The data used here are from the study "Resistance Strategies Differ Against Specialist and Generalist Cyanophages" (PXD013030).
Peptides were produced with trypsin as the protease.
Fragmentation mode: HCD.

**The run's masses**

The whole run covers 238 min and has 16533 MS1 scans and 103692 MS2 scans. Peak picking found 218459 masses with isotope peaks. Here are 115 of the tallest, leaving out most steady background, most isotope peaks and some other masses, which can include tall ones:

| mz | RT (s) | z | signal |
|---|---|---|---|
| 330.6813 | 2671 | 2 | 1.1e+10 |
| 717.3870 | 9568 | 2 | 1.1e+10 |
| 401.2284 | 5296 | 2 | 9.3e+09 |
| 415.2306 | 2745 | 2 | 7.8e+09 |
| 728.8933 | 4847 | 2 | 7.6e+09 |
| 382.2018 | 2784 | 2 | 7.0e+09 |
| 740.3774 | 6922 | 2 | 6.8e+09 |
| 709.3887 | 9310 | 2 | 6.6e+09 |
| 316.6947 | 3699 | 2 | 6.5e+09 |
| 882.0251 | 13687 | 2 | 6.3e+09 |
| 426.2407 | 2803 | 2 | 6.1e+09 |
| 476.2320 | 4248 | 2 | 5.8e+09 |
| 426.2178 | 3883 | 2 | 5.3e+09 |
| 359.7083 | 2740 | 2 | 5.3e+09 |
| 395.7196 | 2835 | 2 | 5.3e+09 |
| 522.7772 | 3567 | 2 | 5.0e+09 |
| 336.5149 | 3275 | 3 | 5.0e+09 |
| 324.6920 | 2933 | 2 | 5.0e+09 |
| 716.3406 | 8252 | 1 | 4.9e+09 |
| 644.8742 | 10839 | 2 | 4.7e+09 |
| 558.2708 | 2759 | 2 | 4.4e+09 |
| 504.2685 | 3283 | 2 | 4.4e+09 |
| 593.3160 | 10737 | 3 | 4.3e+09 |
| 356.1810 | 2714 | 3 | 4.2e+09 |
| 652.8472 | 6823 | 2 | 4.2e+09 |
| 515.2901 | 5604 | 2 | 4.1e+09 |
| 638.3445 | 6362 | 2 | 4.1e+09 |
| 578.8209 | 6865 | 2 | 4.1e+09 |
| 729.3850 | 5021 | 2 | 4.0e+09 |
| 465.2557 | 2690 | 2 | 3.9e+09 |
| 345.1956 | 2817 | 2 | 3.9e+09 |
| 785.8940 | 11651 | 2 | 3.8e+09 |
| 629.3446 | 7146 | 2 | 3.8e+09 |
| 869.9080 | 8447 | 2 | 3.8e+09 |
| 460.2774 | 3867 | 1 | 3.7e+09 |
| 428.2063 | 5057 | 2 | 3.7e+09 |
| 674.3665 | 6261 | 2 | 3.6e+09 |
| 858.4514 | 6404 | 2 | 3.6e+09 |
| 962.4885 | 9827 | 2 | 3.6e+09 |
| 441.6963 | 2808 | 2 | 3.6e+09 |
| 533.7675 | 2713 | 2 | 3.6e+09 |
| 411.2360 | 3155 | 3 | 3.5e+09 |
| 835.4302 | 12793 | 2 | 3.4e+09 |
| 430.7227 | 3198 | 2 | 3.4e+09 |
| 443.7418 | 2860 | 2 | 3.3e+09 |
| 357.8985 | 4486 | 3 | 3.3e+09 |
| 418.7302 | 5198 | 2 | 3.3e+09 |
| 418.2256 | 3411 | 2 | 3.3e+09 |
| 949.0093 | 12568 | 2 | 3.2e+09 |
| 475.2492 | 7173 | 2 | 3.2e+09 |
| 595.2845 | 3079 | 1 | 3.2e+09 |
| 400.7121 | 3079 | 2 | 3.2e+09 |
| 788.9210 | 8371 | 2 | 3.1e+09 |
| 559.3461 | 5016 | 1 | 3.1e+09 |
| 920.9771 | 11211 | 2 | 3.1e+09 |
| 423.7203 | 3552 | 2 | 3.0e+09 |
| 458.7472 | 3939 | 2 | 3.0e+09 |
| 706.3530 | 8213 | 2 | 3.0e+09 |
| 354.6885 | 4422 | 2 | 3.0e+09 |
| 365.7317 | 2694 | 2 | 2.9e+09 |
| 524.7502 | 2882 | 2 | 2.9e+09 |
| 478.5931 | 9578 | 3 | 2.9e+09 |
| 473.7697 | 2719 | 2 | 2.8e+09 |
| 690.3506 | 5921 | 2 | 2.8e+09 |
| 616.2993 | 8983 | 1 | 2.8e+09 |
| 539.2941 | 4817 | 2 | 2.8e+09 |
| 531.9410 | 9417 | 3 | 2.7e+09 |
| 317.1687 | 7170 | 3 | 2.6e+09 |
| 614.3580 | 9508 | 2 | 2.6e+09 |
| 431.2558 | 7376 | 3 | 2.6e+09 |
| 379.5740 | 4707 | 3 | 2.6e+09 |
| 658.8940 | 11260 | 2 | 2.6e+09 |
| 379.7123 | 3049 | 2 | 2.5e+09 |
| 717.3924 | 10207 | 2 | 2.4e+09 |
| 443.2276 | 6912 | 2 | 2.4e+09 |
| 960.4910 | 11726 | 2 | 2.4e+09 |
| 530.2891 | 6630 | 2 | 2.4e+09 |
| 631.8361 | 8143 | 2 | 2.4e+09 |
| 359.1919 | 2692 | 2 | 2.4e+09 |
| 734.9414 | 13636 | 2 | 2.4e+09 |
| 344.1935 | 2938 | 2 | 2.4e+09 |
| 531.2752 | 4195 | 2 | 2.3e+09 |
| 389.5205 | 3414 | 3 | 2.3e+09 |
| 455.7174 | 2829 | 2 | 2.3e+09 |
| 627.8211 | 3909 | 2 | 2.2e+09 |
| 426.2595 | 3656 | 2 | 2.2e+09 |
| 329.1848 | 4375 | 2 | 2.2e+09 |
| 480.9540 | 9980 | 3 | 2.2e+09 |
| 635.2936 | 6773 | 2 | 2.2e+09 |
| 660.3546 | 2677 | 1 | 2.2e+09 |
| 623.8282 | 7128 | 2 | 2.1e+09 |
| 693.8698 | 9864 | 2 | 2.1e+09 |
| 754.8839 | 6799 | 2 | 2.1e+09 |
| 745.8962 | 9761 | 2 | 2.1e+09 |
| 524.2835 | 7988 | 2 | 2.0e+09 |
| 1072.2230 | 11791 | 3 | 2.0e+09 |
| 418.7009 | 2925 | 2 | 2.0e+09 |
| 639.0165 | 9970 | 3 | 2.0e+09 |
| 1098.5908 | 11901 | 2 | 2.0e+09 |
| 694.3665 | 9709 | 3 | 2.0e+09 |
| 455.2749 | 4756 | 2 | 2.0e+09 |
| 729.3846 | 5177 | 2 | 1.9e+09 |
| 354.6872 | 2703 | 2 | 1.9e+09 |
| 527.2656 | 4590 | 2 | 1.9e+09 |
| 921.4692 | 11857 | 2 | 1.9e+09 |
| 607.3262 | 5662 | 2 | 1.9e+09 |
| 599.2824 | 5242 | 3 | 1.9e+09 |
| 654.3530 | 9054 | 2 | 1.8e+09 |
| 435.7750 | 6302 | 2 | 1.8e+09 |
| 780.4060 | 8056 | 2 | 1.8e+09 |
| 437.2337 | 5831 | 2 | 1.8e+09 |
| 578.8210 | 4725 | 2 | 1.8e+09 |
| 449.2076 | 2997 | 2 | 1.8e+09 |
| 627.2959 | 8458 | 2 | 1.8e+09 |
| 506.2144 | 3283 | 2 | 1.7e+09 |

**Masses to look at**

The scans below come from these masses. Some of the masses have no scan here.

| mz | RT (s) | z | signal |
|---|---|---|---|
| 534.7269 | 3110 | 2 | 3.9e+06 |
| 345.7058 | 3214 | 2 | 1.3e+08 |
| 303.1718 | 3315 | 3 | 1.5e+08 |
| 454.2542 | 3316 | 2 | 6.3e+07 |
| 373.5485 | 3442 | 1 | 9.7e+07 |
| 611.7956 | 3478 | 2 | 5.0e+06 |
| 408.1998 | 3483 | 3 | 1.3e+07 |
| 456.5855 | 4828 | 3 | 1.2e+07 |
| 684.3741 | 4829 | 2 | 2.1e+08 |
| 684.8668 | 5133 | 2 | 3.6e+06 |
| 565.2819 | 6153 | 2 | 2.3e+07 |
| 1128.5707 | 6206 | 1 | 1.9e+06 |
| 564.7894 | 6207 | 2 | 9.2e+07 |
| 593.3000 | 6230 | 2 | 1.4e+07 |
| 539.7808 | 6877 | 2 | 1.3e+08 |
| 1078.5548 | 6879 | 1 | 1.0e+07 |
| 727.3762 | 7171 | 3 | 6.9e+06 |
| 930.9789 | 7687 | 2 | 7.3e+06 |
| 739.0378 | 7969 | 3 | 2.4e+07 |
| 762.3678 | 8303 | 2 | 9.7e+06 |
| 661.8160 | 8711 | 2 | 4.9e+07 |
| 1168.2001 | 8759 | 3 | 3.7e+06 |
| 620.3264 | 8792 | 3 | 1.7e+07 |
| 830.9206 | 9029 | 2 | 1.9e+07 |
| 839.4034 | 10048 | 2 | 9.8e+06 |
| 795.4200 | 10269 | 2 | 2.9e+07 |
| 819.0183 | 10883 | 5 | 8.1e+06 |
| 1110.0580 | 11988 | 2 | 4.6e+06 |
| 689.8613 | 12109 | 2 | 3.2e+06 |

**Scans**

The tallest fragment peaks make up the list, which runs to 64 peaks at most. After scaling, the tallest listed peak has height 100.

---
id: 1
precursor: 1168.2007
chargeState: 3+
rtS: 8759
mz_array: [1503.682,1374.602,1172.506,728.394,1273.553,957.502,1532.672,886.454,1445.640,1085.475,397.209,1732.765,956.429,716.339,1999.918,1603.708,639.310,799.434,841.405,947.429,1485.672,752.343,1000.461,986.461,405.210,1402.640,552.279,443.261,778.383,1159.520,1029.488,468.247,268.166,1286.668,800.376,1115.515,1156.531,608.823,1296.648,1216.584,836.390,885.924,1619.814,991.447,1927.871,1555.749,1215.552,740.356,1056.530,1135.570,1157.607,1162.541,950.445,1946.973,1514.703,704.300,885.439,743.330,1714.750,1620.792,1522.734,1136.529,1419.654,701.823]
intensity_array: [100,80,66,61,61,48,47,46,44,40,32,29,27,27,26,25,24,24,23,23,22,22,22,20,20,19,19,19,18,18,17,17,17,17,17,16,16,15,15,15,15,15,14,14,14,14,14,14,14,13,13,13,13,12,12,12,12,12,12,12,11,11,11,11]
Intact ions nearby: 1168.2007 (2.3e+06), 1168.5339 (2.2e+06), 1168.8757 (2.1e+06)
Putative peptide: SDATTEVKDPATDATPAVEASATTSEDTTSFTER
Confidence: very high
Competing matches: nothing close
Peaks accounted for: [(268.166, "internal-PAV"), (397.209, "internal-PAVE"), (405.210, "y3"), (468.247, "internal-PAVEA"), (552.279, "y4"), (639.310, "y5"), (701.823, "b14(2+)"), (740.356, "y6"), (752.343, "b15(2+)"), (836.390, "b17(2+)"), (841.405, "y7"), (885.924, "b18(2+)"), (947.429, "b9"), (950.445, "b19(2+)"), (956.429, "y8"), (991.447, "y19-H2O(2+)"), (1000.461, "y19(2+)"), (1029.488, "b21(2+)"), (1085.475, "y9"), (1115.515, "b11"), (1172.506, "y10"), (1273.553, "y11"), (1374.602, "y12"), (1402.640, "b14"), (1445.640, "y13"), (1485.672, "b15-H2O"), (1503.682, "b15"), (1532.672, "y14"), (1603.708, "y15"), (1714.750, "y16-H2O"), (1732.765, "y16"), (1999.918, "y19")]

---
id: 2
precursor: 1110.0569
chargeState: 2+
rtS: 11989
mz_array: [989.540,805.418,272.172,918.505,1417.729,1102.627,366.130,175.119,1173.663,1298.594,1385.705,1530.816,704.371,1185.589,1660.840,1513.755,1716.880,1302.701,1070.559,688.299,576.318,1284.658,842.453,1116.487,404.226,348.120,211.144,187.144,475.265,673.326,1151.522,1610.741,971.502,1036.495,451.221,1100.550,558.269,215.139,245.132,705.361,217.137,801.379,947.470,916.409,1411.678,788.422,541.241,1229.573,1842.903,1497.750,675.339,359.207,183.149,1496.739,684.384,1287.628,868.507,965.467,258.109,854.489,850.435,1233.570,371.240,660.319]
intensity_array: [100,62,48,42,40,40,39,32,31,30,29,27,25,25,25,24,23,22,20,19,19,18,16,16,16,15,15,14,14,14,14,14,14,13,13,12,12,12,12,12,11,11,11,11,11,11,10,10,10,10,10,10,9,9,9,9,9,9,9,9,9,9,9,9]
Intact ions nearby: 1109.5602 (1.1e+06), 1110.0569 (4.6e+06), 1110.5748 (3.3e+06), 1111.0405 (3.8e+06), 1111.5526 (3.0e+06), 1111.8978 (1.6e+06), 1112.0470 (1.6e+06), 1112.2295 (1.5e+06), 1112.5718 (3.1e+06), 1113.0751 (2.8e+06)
Putative peptide: LMEQGELDEAIALTQTATQR as its M+1 isotope
Confidence: very high
Competing matches: nothing close
Peaks accounted for: [(175.119, "y1"), (187.144, "internal-LT-CO"), (215.139, "internal-LT"), (217.137, "a2"), (245.132, "b2"), (258.109, "internal-EQ"), (404.226, "y3"), (475.265, "y4"), (541.241, "b5-H2O"), (688.299, "b6"), (704.371, "y6"), (801.379, "b7"), (805.418, "y7"), (850.435, "y16-NH3(2+)"), (916.409, "b8"), (918.505, "y8"), (989.540, "y9"), (1100.550, "prec-H2O(2+)"), (1102.627, "y10"), (1116.487, "b10"), (1173.663, "y11"), (1229.573, "b11"), (1302.701, "y12"), (1417.729, "y13"), (1496.739, "b14-H2O"), (1497.750, "b14-H2O 13C"), (1530.816, "y14"), (1716.880, "y16")]

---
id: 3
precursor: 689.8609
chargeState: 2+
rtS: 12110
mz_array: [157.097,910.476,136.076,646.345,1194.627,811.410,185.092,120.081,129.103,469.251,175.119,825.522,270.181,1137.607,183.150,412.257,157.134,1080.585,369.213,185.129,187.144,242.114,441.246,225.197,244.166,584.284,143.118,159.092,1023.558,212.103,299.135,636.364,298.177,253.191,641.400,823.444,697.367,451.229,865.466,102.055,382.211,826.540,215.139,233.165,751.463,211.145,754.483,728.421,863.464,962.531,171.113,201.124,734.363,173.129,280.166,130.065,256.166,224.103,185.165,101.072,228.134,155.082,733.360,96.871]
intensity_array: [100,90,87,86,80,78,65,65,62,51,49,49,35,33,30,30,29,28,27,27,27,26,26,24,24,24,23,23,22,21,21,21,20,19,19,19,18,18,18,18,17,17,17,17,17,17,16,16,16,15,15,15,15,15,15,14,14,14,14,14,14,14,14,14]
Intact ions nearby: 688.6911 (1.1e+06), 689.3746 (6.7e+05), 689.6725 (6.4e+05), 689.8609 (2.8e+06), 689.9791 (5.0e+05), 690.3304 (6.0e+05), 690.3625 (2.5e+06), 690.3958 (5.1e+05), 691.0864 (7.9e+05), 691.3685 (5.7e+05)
Putative peptide: SPGGGLVNLDFFR
Confidence: very high
Competing matches: nothing close
Peaks accounted for: [(120.081, "Imm-F"), (143.118, "internal-GL-CO"), (155.082, "internal-PG"), (157.097, "a2"), (171.113, "internal-GL"), (175.119, "y1"), (185.092, "b2"), (212.103, "internal-PGG"), (224.103, "b3-H2O"), (228.134, "internal-NL"), (242.114, "b3"), (270.181, "internal-GLV"), (299.135, "b4"), (382.211, "internal-PGGGL"), (451.229, "b6-H2O"), (469.251, "y3"), (584.284, "y4"), (646.345, "y12(2+)"), (697.367, "y5"), (811.410, "y6"), (1023.558, "y8"), (1080.585, "y9"), (1137.607, "y10"), (1194.627, "y11")]

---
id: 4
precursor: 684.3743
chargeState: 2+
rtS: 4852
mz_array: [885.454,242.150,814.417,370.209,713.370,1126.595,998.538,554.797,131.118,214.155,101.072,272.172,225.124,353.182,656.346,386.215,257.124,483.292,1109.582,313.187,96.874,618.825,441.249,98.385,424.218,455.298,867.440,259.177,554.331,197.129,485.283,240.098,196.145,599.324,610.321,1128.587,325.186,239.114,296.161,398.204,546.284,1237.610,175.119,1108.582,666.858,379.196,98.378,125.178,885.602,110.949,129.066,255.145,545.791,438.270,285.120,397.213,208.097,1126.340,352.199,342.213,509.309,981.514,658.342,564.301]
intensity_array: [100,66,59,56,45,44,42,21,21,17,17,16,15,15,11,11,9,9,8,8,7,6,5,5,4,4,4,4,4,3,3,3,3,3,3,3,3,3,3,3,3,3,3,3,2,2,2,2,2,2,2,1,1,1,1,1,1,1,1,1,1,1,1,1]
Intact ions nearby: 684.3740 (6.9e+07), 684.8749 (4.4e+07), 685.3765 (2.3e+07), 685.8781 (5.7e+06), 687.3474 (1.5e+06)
Putative peptide: LQQIATGGNVNPR
Confidence: very high
Competing matches: nothing close
Peaks accounted for: [(101.072, "Imm-Q"), (175.119, "y1"), (214.155, "a2"), (225.124, "b2-NH3"), (242.150, "b2"), (255.145, "y2-NH3"), (257.124, "internal-QQ"), (272.172, "y2"), (313.187, "internal-QIA"), (342.213, "a3"), (352.199, "b3-H2O"), (353.182, "b3-NH3"), (370.209, "b3"), (386.215, "y3"), (441.249, "internal-QQIA"), (455.298, "a4"), (483.292, "b4"), (485.283, "y4"), (554.331, "b5"), (554.797, "y11-H2O(2+)"), (599.324, "y5"), (618.825, "y12-H2O(2+)"), (656.346, "y6"), (713.370, "y7"), (814.417, "y8"), (867.440, "y9-H2O"), (885.454, "y9"), (981.514, "y10-NH3"), (998.538, "y10"), (1108.582, "y11-H2O"), (1126.595, "y11")]

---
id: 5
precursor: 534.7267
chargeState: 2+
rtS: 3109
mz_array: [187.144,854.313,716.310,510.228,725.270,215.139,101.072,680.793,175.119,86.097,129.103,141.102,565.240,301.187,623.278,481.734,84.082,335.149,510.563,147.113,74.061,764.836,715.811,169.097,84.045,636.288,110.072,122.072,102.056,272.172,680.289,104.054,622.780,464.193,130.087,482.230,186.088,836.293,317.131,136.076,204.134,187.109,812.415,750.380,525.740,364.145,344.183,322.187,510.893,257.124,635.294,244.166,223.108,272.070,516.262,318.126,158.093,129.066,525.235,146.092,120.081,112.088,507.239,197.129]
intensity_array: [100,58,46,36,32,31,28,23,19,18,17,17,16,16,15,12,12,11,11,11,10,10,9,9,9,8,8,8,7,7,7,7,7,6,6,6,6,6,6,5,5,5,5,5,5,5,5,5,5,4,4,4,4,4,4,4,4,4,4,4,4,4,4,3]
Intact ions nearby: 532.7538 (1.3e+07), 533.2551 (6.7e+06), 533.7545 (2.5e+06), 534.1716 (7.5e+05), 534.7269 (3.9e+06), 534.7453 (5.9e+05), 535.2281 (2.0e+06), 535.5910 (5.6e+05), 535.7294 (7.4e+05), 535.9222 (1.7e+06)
Putative peptide: TLEC(+57.02)TEC(+57.02)R
Confidence: very high
Competing matches: nothing close
Peaks accounted for: [(74.061, "a1"), (84.045, "Imm-E-H2O"), (86.097, "Imm-L/I"), (102.056, "Imm-E"), (112.088, "Imm-R-NH3"), (158.093, "y1-NH3"), (175.119, "y1"), (187.144, "a2"), (197.129, "b2-H2O"), (215.139, "b2"), (318.126, "y2-NH3"), (335.149, "y2"), (344.183, "b3"), (464.193, "y3"), (565.240, "y4"), (725.270, "y5"), (854.313, "y6")]

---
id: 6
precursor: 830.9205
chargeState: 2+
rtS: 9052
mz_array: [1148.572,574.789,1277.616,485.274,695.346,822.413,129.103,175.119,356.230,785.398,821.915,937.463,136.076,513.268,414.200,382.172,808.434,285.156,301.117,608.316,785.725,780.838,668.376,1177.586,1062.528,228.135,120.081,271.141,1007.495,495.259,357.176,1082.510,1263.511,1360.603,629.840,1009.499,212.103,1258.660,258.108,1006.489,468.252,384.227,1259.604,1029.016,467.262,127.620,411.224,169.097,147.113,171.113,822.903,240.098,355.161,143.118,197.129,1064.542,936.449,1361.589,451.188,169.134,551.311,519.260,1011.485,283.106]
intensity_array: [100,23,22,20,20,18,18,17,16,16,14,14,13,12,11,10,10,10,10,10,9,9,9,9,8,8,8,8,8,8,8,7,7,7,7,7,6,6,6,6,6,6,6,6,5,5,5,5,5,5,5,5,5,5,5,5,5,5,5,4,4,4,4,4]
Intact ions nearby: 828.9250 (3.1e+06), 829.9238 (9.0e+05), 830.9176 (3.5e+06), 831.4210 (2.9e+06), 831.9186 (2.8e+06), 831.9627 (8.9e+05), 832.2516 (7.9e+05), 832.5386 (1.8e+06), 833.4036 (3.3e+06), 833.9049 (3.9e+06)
Putative peptide: GVGGLEPNELSGFQTR
Confidence: very high
Competing matches: nothing close
Peaks accounted for: [(120.081, "Imm-F"), (129.103, "a2"), (143.118, "internal-GL-CO"), (171.113, "internal-GL"), (175.119, "y1"), (212.103, "internal-PN"), (228.135, "internal-GGL"), (271.141, "b4"), (356.230, "a5"), (357.176, "internal-NEL"), (384.227, "b5"), (485.274, "a6"), (495.259, "b6-H2O"), (513.268, "b6"), (574.789, "y10(2+)"), (608.316, "y5"), (695.346, "y6"), (808.434, "y7"), (821.915, "prec-H2O(2+)"), (822.413, "prec-NH3(2+)"), (1148.572, "y10"), (1259.604, "y11-H2O"), (1277.616, "y11")]

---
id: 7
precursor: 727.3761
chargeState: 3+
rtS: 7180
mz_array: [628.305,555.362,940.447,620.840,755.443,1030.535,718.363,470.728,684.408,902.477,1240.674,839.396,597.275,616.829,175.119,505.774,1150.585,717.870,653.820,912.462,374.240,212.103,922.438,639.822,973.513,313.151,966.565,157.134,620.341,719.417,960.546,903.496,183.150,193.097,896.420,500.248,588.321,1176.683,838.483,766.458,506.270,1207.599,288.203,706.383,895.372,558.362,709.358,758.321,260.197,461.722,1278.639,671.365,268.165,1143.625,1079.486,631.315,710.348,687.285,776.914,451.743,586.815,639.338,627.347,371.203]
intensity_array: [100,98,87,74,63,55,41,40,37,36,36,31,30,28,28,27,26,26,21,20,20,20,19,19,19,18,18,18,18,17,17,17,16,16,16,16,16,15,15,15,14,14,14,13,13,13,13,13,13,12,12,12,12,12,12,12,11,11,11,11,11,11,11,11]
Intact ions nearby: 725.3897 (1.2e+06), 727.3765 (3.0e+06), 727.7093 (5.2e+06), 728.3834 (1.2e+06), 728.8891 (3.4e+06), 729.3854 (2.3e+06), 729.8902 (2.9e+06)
Putative peptide: RVDEQPNTPLGAM(+15.99)AEPAVIR
Confidence: very high
Competing matches: nothing close
Peaks accounted for: [(175.119, "y1"), (212.103, "internal-PN"), (268.165, "internal-PLG"), (288.203, "y2"), (313.151, "internal-PNT"), (371.203, "b3"), (451.743, "y8(2+)"), (461.722, "b8-H2O(2+)"), (470.728, "b8(2+)"), (500.248, "b4"), (555.362, "y5"), (620.840, "y12(2+)"), (628.305, "b5"), (631.315, "b12-NH3(2+)"), (639.822, "b12(2+)"), (671.365, "y13(2+)"), (684.408, "y6"), (755.443, "y7"), (776.914, "y15(2+)"), (838.483, "y8-CH4SO"), (839.396, "b7"), (902.477, "y8"), (922.438, "b8-H2O"), (940.447, "b8"), (973.513, "y9"), (1030.535, "y10"), (1143.625, "y11"), (1150.585, "b10"), (1207.599, "b11"), (1240.674, "y12"), (1278.639, "b12")]

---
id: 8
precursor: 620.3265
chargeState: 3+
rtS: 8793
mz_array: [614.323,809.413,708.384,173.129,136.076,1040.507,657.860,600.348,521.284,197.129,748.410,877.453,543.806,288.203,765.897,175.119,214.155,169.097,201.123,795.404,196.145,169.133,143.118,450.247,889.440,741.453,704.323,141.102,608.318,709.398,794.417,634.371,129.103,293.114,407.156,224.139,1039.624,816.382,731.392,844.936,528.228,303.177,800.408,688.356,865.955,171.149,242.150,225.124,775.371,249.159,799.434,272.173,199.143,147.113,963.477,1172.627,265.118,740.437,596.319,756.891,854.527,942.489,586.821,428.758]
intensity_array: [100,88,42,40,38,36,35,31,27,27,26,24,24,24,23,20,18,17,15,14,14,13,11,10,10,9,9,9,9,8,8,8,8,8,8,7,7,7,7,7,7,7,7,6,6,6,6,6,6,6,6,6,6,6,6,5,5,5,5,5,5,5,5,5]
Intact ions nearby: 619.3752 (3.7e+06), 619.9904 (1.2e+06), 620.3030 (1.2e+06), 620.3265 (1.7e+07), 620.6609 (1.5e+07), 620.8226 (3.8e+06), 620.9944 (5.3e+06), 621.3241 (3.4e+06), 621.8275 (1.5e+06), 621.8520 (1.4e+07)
Putative peptide: QLSDTDITEQINGLRR
Confidence: very high
Competing matches: nothing close
Peaks accounted for: [(175.119, "y1"), (214.155, "a2"), (224.139, "b2-H2O"), (225.124, "b2-NH3"), (242.150, "b2"), (428.758, "y7(2+)"), (528.228, "b5-NH3"), (543.806, "y9(2+)"), (600.348, "y10(2+)"), (614.323, "prec-H2O(3+)"), (657.860, "y11(2+)"), (708.384, "y12(2+)"), (756.891, "y13-H2O(2+)"), (765.897, "y13(2+)"), (800.408, "y14-H2O(2+)"), (809.413, "y14(2+)"), (865.955, "y15(2+)")]
Another precursor seems to contribute: SIYENIAFGAR [z=2] - b2 201.123, y3 303.177, y4 450.247, y5 521.284, y6 634.371, y7 748.410, y8 877.453

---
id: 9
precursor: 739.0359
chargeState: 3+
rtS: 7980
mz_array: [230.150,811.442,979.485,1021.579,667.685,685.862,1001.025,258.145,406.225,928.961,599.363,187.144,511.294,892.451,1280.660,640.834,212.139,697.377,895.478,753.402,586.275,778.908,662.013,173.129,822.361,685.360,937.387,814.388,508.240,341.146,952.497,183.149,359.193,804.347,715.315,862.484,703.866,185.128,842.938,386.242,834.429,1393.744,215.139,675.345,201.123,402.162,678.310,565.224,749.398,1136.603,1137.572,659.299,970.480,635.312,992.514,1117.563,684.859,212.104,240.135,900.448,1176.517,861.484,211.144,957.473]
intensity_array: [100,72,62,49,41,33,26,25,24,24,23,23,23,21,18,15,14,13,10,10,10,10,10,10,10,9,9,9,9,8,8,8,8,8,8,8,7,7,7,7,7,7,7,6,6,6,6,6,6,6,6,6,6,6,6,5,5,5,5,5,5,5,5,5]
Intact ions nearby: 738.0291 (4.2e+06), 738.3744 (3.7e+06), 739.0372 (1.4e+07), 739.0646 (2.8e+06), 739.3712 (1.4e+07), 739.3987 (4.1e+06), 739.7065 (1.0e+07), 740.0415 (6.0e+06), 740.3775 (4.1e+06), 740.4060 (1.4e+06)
Putative peptide: (+57.02)-SLTGDQYLGSDPLPDGRPAAK
Confidence: low
Competing matches: nothing close
Peaks accounted for: [(183.149, "internal-PL-CO"), (187.144, "internal-LT-CO"), (201.123, "y2-NH3"), (211.144, "internal-PL"), (215.139, "internal-LT"), (230.150, "a2"), (240.135, "b2-H2O"), (258.145, "b2"), (359.193, "b3"), (386.242, "y4"), (402.162, "internal-TGDQ"), (406.225, "y8(2+)"), (511.294, "y10(2+)"), (599.363, "y6"), (640.834, "y13(2+)"), (659.299, "b6"), (697.377, "y14(2+)"), (778.908, "y15(2+)"), (804.347, "b7-H2O"), (811.442, "y8"), (822.361, "b7"), (834.429, "y16-NH3(2+)"), (842.938, "y16(2+)"), (900.448, "y17(2+)"), (928.961, "y18(2+)"), (970.480, "y19-H2O(2+)"), (979.485, "y19(2+)"), (1021.579, "y10"), (1136.603, "y11"), (1176.517, "b11-H2O"), (1280.660, "y13"), (1393.744, "y14")]

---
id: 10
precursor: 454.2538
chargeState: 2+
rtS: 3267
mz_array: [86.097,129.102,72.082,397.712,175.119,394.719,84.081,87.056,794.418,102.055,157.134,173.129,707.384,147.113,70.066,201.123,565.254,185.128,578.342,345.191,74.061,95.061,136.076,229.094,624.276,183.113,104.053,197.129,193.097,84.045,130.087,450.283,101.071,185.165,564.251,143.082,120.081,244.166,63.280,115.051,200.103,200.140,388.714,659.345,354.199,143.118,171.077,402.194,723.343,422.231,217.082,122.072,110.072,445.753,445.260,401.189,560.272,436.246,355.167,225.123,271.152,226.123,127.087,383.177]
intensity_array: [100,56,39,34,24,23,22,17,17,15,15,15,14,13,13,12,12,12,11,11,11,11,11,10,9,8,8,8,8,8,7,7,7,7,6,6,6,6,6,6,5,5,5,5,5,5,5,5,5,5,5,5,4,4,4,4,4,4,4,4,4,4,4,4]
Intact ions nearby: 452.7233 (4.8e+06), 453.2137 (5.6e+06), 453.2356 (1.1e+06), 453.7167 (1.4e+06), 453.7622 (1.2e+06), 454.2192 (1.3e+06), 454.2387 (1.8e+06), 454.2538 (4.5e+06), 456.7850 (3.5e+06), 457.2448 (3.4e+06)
Putative peptide: LSEQFKR
Confidence: very high
Competing matches: nothing close
Peaks accounted for: [(84.045, "Imm-E-H2O"), (84.081, "Imm-K-NH3"), (86.097, "Imm-L/I"), (101.071, "Imm-Q"), (102.055, "Imm-E"), (120.081, "Imm-F"), (173.129, "a2"), (175.119, "y1"), (183.113, "b2-H2O"), (201.123, "b2"), (345.191, "y5-H2O(2+)"), (354.199, "y5(2+)"), (397.712, "y6(2+)"), (450.283, "y3"), (578.342, "y4"), (707.384, "y5"), (794.418, "y6")]

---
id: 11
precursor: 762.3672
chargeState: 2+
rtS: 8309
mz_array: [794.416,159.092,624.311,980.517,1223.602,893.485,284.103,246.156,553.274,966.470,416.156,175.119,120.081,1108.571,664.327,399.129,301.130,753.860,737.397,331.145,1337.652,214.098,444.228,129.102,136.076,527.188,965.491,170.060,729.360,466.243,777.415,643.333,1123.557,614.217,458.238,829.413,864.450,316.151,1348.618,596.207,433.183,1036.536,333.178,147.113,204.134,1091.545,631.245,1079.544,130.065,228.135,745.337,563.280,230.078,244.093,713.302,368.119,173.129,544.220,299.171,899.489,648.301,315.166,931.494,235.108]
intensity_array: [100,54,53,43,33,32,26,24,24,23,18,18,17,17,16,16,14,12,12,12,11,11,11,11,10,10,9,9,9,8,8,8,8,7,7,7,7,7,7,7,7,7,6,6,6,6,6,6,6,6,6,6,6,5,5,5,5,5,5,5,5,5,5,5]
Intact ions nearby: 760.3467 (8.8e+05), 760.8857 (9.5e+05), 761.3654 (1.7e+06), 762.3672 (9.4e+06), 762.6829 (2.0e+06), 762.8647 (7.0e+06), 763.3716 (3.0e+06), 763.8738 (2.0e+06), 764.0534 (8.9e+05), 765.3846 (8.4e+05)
Putative peptide: WNDQSVGIASGSFR
Confidence: very high
Competing matches: nothing close
Peaks accounted for: [(120.081, "Imm-F"), (159.092, "Imm-W"), (175.119, "y1"), (230.078, "internal-ND"), (235.108, "internal-SF"), (244.093, "internal-DQ"), (284.103, "b2-NH3"), (301.130, "b2"), (315.166, "internal-QSV"), (399.129, "b3-NH3"), (416.156, "b3"), (466.243, "y4"), (527.188, "b4-NH3"), (544.220, "b4"), (553.274, "y5"), (614.217, "b5-NH3"), (624.311, "y6"), (631.245, "b5"), (737.397, "y7"), (753.860, "prec-NH3(2+)"), (794.416, "y8"), (893.485, "y9"), (980.517, "y10"), (1091.545, "y11-NH3"), (1108.571, "y11"), (1223.602, "y12"), (1337.652, "y13")]

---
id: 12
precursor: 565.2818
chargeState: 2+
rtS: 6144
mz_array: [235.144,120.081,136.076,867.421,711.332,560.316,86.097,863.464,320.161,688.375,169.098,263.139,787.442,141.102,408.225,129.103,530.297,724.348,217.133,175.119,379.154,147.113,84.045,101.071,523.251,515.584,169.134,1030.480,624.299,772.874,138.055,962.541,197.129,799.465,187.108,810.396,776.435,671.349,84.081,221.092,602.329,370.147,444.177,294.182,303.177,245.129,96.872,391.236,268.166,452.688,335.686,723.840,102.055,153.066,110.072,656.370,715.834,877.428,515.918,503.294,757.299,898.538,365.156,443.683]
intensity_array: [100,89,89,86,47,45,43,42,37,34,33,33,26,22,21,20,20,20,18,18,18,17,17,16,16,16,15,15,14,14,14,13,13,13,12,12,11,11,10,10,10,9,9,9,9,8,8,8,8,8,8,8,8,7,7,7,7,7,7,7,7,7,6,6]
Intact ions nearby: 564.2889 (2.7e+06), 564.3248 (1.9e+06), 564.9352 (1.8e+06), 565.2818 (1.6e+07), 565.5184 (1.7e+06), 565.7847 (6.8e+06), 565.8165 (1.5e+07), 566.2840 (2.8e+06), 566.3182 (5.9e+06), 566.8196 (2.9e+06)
Putative peptide: VYGVSTN(+0.98)NFK
Confidence: high
Competing matches: nothing close
Peaks accounted for: [(84.081, "Imm-K-NH3"), (120.081, "Imm-F"), (129.103, "y1-H2O"), (136.076, "Imm-Y"), (147.113, "y1"), (169.098, "internal-VS-H2O"), (187.108, "internal-VS"), (221.092, "internal-YG"), (235.144, "a2"), (245.129, "b2-H2O"), (263.139, "b2"), (294.182, "y2"), (320.161, "b3"), (408.225, "y3"), (523.251, "y4"), (624.299, "y5"), (711.332, "y6"), (810.396, "y7"), (867.421, "y8"), (1030.480, "y9")]

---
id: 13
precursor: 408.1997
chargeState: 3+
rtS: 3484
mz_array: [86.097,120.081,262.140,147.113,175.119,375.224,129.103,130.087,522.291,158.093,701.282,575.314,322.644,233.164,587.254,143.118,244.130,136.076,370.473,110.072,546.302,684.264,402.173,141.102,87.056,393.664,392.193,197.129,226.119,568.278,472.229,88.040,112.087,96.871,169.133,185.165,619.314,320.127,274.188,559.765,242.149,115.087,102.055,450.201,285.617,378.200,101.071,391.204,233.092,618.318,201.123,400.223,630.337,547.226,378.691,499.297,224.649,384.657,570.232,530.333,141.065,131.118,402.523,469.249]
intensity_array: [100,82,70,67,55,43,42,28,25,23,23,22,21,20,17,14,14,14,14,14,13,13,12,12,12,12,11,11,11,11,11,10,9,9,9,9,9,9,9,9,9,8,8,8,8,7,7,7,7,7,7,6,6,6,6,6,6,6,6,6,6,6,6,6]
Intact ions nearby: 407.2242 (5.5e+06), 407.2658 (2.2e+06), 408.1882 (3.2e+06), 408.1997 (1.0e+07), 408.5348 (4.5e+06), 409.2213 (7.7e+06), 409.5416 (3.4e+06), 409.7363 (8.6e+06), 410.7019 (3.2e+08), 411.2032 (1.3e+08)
Putative peptide: SNRNDNFIDK
Confidence: very high
Competing matches: nothing close
Peaks accounted for: [(86.097, "Imm-L/I"), (87.056, "Imm-N"), (88.040, "Imm-D"), (112.087, "Imm-R-NH3"), (120.081, "Imm-F"), (129.103, "y1-H2O"), (130.087, "y1-NH3"), (147.113, "y1"), (244.130, "y2-H2O"), (262.140, "y2"), (285.617, "b5-NH3(2+)"), (375.224, "y3"), (402.523, "prec-NH3(3+)"), (472.229, "b4"), (522.291, "y4"), (559.765, "y9-NH3(2+)"), (568.278, "y9(2+)"), (570.232, "b5-NH3"), (587.254, "b5"), (618.318, "y5-H2O"), (619.314, "y5-NH3"), (684.264, "b6-NH3")]

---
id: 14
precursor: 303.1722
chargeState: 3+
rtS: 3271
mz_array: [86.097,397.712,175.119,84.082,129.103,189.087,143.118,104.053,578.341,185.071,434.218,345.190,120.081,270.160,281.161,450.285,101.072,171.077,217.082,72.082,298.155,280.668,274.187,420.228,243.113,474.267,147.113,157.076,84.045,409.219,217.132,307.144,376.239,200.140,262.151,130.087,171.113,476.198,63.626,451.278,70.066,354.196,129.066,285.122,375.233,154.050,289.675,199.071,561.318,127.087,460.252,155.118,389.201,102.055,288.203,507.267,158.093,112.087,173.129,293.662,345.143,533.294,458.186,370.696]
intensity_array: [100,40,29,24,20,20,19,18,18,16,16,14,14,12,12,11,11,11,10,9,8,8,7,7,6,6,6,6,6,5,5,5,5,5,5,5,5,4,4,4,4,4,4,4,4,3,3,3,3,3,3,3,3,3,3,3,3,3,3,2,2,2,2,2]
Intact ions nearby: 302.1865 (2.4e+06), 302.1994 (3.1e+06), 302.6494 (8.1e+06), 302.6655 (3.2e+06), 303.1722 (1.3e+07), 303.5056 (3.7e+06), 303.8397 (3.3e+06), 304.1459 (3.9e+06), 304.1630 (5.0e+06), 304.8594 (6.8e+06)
The same neutral mass as scan 10, in a different charge state and at about the same time. Shared peaks include that scan's y1, y3, y4, y5(2+) and y6(2+).
Putative peptide: LSEQFKR
Confidence: very high
Competing matches: nothing close
Peaks accounted for: [(84.045, "Imm-E-H2O"), (84.082, "Imm-K-NH3"), (86.097, "Imm-L/I"), (101.072, "Imm-Q"), (102.055, "Imm-E"), (112.087, "Imm-R-NH3"), (120.081, "Imm-F"), (158.093, "y1-NH3"), (173.129, "a2"), (175.119, "y1"), (189.087, "internal-SE-CO"), (199.071, "internal-SE-H2O"), (217.082, "internal-SE"), (217.132, "y3-NH3(2+)"), (281.161, "y4-NH3(2+)"), (289.675, "y4(2+)"), (345.143, "internal-SEQ"), (345.190, "y5-H2O(2+)"), (354.196, "y5(2+)"), (389.201, "y6-NH3(2+)"), (397.712, "y6(2+)"), (450.285, "y3"), (561.318, "y4-NH3"), (578.341, "y4")]

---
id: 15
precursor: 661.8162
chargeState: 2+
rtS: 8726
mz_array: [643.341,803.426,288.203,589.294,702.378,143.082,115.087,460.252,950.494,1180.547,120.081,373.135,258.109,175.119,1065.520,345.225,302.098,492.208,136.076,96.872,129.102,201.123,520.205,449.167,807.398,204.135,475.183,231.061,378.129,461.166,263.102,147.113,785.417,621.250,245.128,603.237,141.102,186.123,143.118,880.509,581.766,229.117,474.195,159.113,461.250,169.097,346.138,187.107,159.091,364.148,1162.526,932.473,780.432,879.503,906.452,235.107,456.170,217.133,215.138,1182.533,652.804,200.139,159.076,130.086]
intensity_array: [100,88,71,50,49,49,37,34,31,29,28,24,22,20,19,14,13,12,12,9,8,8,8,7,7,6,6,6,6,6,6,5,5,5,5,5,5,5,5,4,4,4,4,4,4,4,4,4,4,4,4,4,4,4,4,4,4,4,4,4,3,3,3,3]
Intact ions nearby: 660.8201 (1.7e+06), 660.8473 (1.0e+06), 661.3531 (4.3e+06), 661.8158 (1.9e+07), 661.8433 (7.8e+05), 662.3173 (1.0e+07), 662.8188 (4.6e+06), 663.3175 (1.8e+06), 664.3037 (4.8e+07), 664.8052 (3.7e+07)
Putative peptide: AADDFTLEGDLR
Confidence: very high
Competing matches: nothing close
Peaks accounted for: [(115.087, "a2"), (120.081, "Imm-F"), (143.082, "b2"), (175.119, "y1"), (201.123, "internal-DL-CO"), (215.138, "internal-TL"), (229.117, "internal-DL"), (231.061, "internal-DD"), (235.107, "internal-DF-CO"), (258.109, "b3"), (263.102, "internal-DF"), (288.203, "y2"), (302.098, "internal-ADD"), (346.138, "internal-DFT-H2O"), (364.148, "internal-DFT"), (373.135, "b4"), (378.129, "internal-DDF"), (449.167, "internal-ADDF"), (460.252, "y4"), (492.208, "a5"), (520.205, "b5"), (581.766, "y10-H2O(2+)"), (589.294, "y5"), (603.237, "b6-H2O"), (621.250, "b6"), (652.804, "prec-H2O(2+)"), (702.378, "y6"), (785.417, "y7-H2O"), (803.426, "y7"), (950.494, "y8"), (1065.520, "y9"), (1180.547, "y10")]

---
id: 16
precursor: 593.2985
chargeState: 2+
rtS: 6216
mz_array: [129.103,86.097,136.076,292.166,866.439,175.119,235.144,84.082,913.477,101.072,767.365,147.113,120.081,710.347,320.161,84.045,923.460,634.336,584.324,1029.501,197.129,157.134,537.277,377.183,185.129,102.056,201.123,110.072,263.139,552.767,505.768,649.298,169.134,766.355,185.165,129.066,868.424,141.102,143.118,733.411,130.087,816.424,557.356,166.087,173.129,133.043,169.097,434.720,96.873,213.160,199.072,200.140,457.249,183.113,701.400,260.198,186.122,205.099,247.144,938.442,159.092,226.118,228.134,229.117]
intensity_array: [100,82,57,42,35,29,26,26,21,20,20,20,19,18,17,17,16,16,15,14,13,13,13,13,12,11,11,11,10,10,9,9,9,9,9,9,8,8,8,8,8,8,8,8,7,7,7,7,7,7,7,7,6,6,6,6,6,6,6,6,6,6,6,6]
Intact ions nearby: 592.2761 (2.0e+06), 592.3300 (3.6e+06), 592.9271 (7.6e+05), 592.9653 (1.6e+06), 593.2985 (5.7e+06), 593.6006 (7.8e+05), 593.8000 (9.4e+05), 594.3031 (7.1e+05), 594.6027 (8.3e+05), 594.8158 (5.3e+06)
Putative peptide: (+57.02)-VYGVSTNNFK
Confidence: moderate
Competing matches: nothing close
Peaks accounted for: [(84.082, "Imm-K-NH3"), (120.081, "Imm-F"), (129.103, "a1"), (130.087, "y1-NH3"), (136.076, "Imm-Y"), (147.113, "y1"), (292.166, "a2"), (320.161, "b2"), (377.183, "b3"), (710.347, "y6"), (866.439, "y8"), (1029.501, "y9")]

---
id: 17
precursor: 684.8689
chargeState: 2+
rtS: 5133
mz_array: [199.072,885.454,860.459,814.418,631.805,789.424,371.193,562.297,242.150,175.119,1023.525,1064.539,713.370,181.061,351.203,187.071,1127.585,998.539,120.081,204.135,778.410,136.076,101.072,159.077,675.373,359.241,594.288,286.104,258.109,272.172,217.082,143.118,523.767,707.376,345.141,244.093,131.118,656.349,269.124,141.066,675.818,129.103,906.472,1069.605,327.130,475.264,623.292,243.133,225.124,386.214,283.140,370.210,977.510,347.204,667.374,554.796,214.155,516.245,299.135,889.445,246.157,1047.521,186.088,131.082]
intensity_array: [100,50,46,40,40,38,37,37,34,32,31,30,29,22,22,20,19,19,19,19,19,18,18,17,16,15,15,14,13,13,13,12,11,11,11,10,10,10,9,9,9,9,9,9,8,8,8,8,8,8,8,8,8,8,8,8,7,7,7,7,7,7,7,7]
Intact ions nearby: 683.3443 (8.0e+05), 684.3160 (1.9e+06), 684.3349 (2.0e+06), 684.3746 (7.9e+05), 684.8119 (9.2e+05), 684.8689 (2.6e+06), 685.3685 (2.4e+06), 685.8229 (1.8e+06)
Compared with scan 4, this peptide measures about 0.99 Da heavier. Shared peaks include scan 4's b2, y1, y2, y3, y8, y9 and y10. Moved by the same mass: scan 4's b3 to 371.193, y11 to 1127.585.
Putative peptide: LQQ(+0.98)IATGGNVNPR
Confidence: very high
Competing matches: nothing close
Peaks accounted for: [(101.072, "Imm-Q"), (175.119, "y1"), (214.155, "a2"), (225.124, "b2-NH3"), (242.150, "b2"), (272.172, "y2"), (371.193, "b3"), (386.214, "y3"), (814.418, "y8"), (885.454, "y9"), (998.539, "y10"), (1127.585, "y11")]

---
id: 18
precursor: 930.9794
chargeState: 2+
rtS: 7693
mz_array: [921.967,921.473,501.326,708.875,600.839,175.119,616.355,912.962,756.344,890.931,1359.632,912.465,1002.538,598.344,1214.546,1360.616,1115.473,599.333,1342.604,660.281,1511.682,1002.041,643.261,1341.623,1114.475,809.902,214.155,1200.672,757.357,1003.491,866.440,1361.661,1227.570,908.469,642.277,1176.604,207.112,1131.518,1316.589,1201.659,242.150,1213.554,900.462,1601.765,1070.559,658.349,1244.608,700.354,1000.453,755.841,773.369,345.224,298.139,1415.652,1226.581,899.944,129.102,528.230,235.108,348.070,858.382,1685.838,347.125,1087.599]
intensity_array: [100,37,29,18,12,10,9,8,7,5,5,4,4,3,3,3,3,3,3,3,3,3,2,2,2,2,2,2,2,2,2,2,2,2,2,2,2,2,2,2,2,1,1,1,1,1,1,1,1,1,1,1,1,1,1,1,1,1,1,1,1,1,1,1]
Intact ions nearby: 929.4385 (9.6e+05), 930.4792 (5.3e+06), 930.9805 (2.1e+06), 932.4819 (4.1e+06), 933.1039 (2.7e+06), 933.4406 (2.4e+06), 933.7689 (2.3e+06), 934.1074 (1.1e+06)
Putative peptide: QLSDTDITEQIN(+0.98)GLRR as its M+1 isotope
Confidence: high
Competing matches: nothing close
Peaks accounted for: [(175.119, "y1"), (214.155, "a2"), (242.150, "b2"), (501.326, "y4"), (528.230, "b5-NH3"), (599.333, "y5-NH3"), (600.839, "y10(2+)"), (616.355, "y5"), (642.277, "b6-H2O"), (643.261, "b6-NH3"), (658.349, "y11(2+)"), (660.281, "b6"), (708.875, "y12(2+)"), (756.344, "b7-NH3"), (773.369, "b7"), (809.902, "y14(2+)"), (866.440, "y15(2+)"), (921.473, "prec-H2O(2+)"), (921.967, "prec-NH3(2+)"), (1070.559, "y9-NH3"), (1131.518, "b10"), (1200.672, "y10"), (1226.581, "b11-H2O"), (1227.570, "b11-NH3"), (1244.608, "b11"), (1341.623, "b12-H2O"), (1342.604, "b12-NH3"), (1359.632, "b12"), (1601.765, "y14-NH3"), (1685.838, "b15")]

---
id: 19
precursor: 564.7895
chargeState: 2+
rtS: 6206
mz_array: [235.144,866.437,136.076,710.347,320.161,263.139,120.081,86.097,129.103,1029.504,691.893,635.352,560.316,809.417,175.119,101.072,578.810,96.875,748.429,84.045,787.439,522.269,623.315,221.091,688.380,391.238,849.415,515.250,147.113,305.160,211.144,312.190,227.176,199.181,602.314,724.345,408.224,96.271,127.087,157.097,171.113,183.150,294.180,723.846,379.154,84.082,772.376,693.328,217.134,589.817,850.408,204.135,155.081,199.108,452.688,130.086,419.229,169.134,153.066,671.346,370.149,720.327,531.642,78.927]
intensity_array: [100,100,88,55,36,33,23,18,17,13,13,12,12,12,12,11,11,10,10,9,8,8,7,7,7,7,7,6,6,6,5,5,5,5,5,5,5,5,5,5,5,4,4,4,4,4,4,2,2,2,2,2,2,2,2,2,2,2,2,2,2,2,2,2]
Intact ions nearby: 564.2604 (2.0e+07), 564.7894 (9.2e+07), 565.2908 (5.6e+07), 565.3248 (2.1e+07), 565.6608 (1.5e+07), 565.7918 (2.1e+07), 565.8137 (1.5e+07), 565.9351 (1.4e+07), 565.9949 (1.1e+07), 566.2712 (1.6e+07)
Compared with scan 12, the neutral mass is about 0.98 Da lighter. Recurring here: that scan's b2, b3, y1, y2 and y3. Shifted by that mass: that scan's y4 to 522.269, y5 to 623.315, y6 to 710.347, y7 to 809.417, y8 to 866.437.
Putative peptide: VYGVSTNNFK
Confidence: very high
Competing matches: nothing close
Peaks accounted for: [(84.082, "Imm-K-NH3"), (120.081, "Imm-F"), (129.103, "y1-H2O"), (130.086, "y1-NH3"), (136.076, "Imm-Y"), (147.113, "y1"), (157.097, "internal-GV"), (221.091, "internal-YG"), (235.144, "a2"), (263.139, "b2"), (294.180, "y2"), (320.161, "b3"), (408.224, "y3"), (419.229, "b4"), (515.250, "y9(2+)"), (522.269, "y4"), (623.315, "y5"), (710.347, "y6"), (809.417, "y7"), (849.415, "y8-NH3"), (866.437, "y8"), (1029.504, "y9")]

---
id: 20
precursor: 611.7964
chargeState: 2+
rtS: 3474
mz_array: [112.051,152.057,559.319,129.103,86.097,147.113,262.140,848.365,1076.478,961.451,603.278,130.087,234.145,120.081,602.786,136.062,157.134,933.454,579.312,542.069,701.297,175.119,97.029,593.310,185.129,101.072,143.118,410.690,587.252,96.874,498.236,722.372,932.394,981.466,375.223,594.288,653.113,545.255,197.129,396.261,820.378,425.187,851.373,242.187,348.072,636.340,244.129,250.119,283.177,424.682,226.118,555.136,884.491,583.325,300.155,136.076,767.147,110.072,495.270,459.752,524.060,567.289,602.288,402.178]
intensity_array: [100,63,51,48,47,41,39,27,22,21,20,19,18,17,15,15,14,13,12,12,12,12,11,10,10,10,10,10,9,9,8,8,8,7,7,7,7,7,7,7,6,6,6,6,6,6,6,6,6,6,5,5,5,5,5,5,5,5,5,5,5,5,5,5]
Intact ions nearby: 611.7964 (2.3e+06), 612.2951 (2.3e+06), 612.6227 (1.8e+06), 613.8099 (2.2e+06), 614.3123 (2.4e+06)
The same neutral mass as scan 13, in a different charge state and at about the same time. Shared peaks include that scan's b5, y1, y2 and y3.
Putative peptide: SNRNDNFIDK
Confidence: very high
Competing matches: nothing close
Peaks accounted for: [(86.097, "Imm-L/I"), (120.081, "Imm-F"), (129.103, "y1-H2O"), (130.087, "y1-NH3"), (147.113, "y1"), (244.129, "y2-H2O"), (262.140, "y2"), (375.223, "y3"), (424.682, "b7(2+)"), (587.252, "b5"), (602.786, "prec-H2O(2+)"), (603.278, "prec-NH3(2+)"), (636.340, "y5"), (701.297, "b6"), (848.365, "b7"), (933.454, "a8"), (961.451, "b8"), (1076.478, "b9")]

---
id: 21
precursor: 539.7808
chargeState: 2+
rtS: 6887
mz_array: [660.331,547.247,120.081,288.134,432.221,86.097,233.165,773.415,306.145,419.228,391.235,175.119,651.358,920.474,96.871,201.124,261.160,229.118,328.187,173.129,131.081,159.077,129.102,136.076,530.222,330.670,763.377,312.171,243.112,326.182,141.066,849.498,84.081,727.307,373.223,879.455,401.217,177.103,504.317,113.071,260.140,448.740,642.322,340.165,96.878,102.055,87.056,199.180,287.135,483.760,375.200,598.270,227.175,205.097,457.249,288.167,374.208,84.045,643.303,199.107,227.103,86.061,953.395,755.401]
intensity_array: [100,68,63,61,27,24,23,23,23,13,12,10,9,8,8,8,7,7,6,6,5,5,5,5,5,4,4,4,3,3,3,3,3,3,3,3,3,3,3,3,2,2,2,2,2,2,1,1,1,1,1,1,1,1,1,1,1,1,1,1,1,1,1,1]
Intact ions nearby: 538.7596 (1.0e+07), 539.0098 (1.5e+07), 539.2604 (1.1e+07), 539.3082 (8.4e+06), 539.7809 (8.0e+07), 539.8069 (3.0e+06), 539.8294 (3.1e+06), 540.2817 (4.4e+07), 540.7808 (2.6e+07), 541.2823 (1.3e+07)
Putative peptide: GTFIIN(+0.98)GAER
Confidence: very high
Competing matches: nothing close
Peaks accounted for: [(84.045, "Imm-E-H2O"), (86.097, "Imm-L/I"), (102.055, "Imm-E"), (120.081, "Imm-F"), (131.081, "a2"), (141.066, "b2-H2O"), (159.077, "b2"), (175.119, "y1"), (199.180, "internal-II-CO"), (201.124, "internal-IN(+0.98)-CO"), (227.175, "internal-II"), (229.118, "internal-IN(+0.98)"), (233.165, "internal-FI-CO"), (261.160, "internal-FI"), (287.135, "y2-NH3"), (288.134, "b3-H2O"), (306.145, "b3"), (330.670, "y6(2+)"), (375.200, "y3"), (391.235, "a4"), (401.217, "b4-H2O"), (419.228, "b4"), (432.221, "y4"), (530.222, "y5-NH3"), (547.247, "y5"), (642.322, "y6-H2O"), (643.303, "y6-NH3"), (660.331, "y6"), (755.401, "y7-H2O"), (773.415, "y7"), (920.474, "y8")]

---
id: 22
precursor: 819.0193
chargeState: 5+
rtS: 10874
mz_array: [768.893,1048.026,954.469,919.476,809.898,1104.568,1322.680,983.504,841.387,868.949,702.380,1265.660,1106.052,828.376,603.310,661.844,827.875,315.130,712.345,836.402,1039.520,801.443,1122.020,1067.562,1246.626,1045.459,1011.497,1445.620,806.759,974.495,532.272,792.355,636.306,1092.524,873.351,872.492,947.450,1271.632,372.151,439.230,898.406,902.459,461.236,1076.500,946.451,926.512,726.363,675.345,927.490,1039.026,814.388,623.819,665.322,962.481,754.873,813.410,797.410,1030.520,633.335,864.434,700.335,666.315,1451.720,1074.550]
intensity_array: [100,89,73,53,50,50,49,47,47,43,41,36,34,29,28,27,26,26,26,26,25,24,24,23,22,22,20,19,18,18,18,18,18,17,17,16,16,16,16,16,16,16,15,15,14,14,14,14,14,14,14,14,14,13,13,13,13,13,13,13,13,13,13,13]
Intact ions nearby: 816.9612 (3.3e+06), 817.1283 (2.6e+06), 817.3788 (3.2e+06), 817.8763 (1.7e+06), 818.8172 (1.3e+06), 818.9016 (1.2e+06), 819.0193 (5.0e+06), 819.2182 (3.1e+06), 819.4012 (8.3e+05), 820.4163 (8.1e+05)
Putative peptide: LIGATAHYVTEDLDDGPIIEQTTVPVSHRDDVDDLIR as its M+2 isotope
Confidence: high
Competing matches: nothing close
Peaks accounted for: [(768.893, "y13(2+)"), (806.759, "y21(3+)"), (836.402, "b16(2+)"), (868.949, "y15(2+)"), (902.459, "y24(3+)"), (919.476, "y16(2+)"), (926.512, "b9"), (974.495, "y17-H2O(2+)"), (983.504, "y17(2+)"), (1039.026, "y18-H2O(2+)"), (1039.520, "y18-NH3(2+)"), (1048.026, "y18(2+)"), (1104.568, "y19(2+)"), (1271.632, "b12")]

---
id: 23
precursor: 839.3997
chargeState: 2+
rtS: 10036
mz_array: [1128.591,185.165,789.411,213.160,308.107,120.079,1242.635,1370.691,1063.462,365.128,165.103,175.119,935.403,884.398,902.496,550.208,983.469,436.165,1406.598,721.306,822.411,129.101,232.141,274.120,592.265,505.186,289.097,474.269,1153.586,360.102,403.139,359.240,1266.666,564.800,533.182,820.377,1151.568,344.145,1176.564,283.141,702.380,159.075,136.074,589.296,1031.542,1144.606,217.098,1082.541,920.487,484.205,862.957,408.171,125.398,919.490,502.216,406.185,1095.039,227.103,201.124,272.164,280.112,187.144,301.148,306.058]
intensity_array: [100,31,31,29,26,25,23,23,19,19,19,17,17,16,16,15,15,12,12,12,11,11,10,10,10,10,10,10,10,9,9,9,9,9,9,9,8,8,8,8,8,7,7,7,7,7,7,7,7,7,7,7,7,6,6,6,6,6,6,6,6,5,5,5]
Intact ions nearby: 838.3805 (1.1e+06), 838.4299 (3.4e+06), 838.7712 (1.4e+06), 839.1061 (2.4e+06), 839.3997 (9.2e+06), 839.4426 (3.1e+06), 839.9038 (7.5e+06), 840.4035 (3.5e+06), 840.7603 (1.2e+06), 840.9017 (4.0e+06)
Putative peptide: FC(+57.02)GANPELSLDDALR
Confidence: very high
Competing matches: nothing close
Peaks accounted for: [(120.079, "Imm-F"), (175.119, "y1"), (201.124, "internal-LS"), (227.103, "internal-PE"), (280.112, "a2"), (283.141, "internal-ANP"), (289.097, "internal-C(+57.02)GA"), (308.107, "b2"), (344.145, "internal-LDD"), (359.240, "y3"), (365.128, "b3"), (403.139, "internal-C(+57.02)GAN"), (408.171, "a4"), (436.165, "b4"), (474.269, "y4"), (533.182, "b5-NH3"), (550.208, "b5"), (564.800, "y10(2+)"), (589.296, "y5"), (702.380, "y6"), (789.411, "y7"), (902.496, "y8"), (1031.542, "y9"), (1128.591, "y10"), (1242.635, "y11"), (1370.691, "y13")]

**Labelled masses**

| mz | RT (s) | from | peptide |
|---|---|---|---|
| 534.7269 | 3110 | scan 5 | TLEC(+57.02)TEC(+57.02)R |
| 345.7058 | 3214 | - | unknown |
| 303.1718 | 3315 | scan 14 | LSEQFKR |
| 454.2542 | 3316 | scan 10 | LSEQFKR |
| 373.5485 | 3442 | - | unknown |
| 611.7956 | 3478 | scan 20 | SNRNDNFIDK |
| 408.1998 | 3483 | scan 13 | SNRNDNFIDK |
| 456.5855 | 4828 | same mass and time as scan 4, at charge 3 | LQQIATGGNVNPR |
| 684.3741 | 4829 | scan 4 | LQQIATGGNVNPR |
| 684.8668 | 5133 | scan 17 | LQQ(+0.98)IATGGNVNPR |
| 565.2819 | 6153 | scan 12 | VYGVSTN(+0.98)NFK |
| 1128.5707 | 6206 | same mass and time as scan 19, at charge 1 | VYGVSTNNFK |
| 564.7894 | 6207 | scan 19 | VYGVSTNNFK |
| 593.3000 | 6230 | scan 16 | (+57.02)-VYGVSTNNFK (uncertain) |
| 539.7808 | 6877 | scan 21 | GTFIIN(+0.98)GAER |
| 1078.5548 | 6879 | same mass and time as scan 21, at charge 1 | GTFIIN(+0.98)GAER |
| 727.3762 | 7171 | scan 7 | RVDEQPNTPLGAM(+15.99)AEPAVIR |
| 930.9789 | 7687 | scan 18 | QLSDTDITEQIN(+0.98)GLRR as its M+1 isotope |
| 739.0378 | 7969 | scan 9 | (+57.02)-SLTGDQYLGSDPLPDGRPAAK (uncertain) |
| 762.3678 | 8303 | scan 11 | WNDQSVGIASGSFR |
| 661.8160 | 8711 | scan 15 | AADDFTLEGDLR |
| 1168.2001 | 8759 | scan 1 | SDATTEVKDPATDATPAVEASATTSEDTTSFTER |
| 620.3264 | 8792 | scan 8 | QLSDTDITEQINGLRR |
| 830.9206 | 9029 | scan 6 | GVGGLEPNELSGFQTR |
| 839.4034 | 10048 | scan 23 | FC(+57.02)GANPELSLDDALR |
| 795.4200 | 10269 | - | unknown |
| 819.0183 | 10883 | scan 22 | LIGATAHYVTEDLDDGPIIEQTTVPVSHRDDVDDLIR as its M+2 isotope |
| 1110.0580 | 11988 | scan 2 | LMEQGELDEAIALTQTATQR as its M+1 isotope |
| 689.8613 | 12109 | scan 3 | SPGGGLVNLDFFR |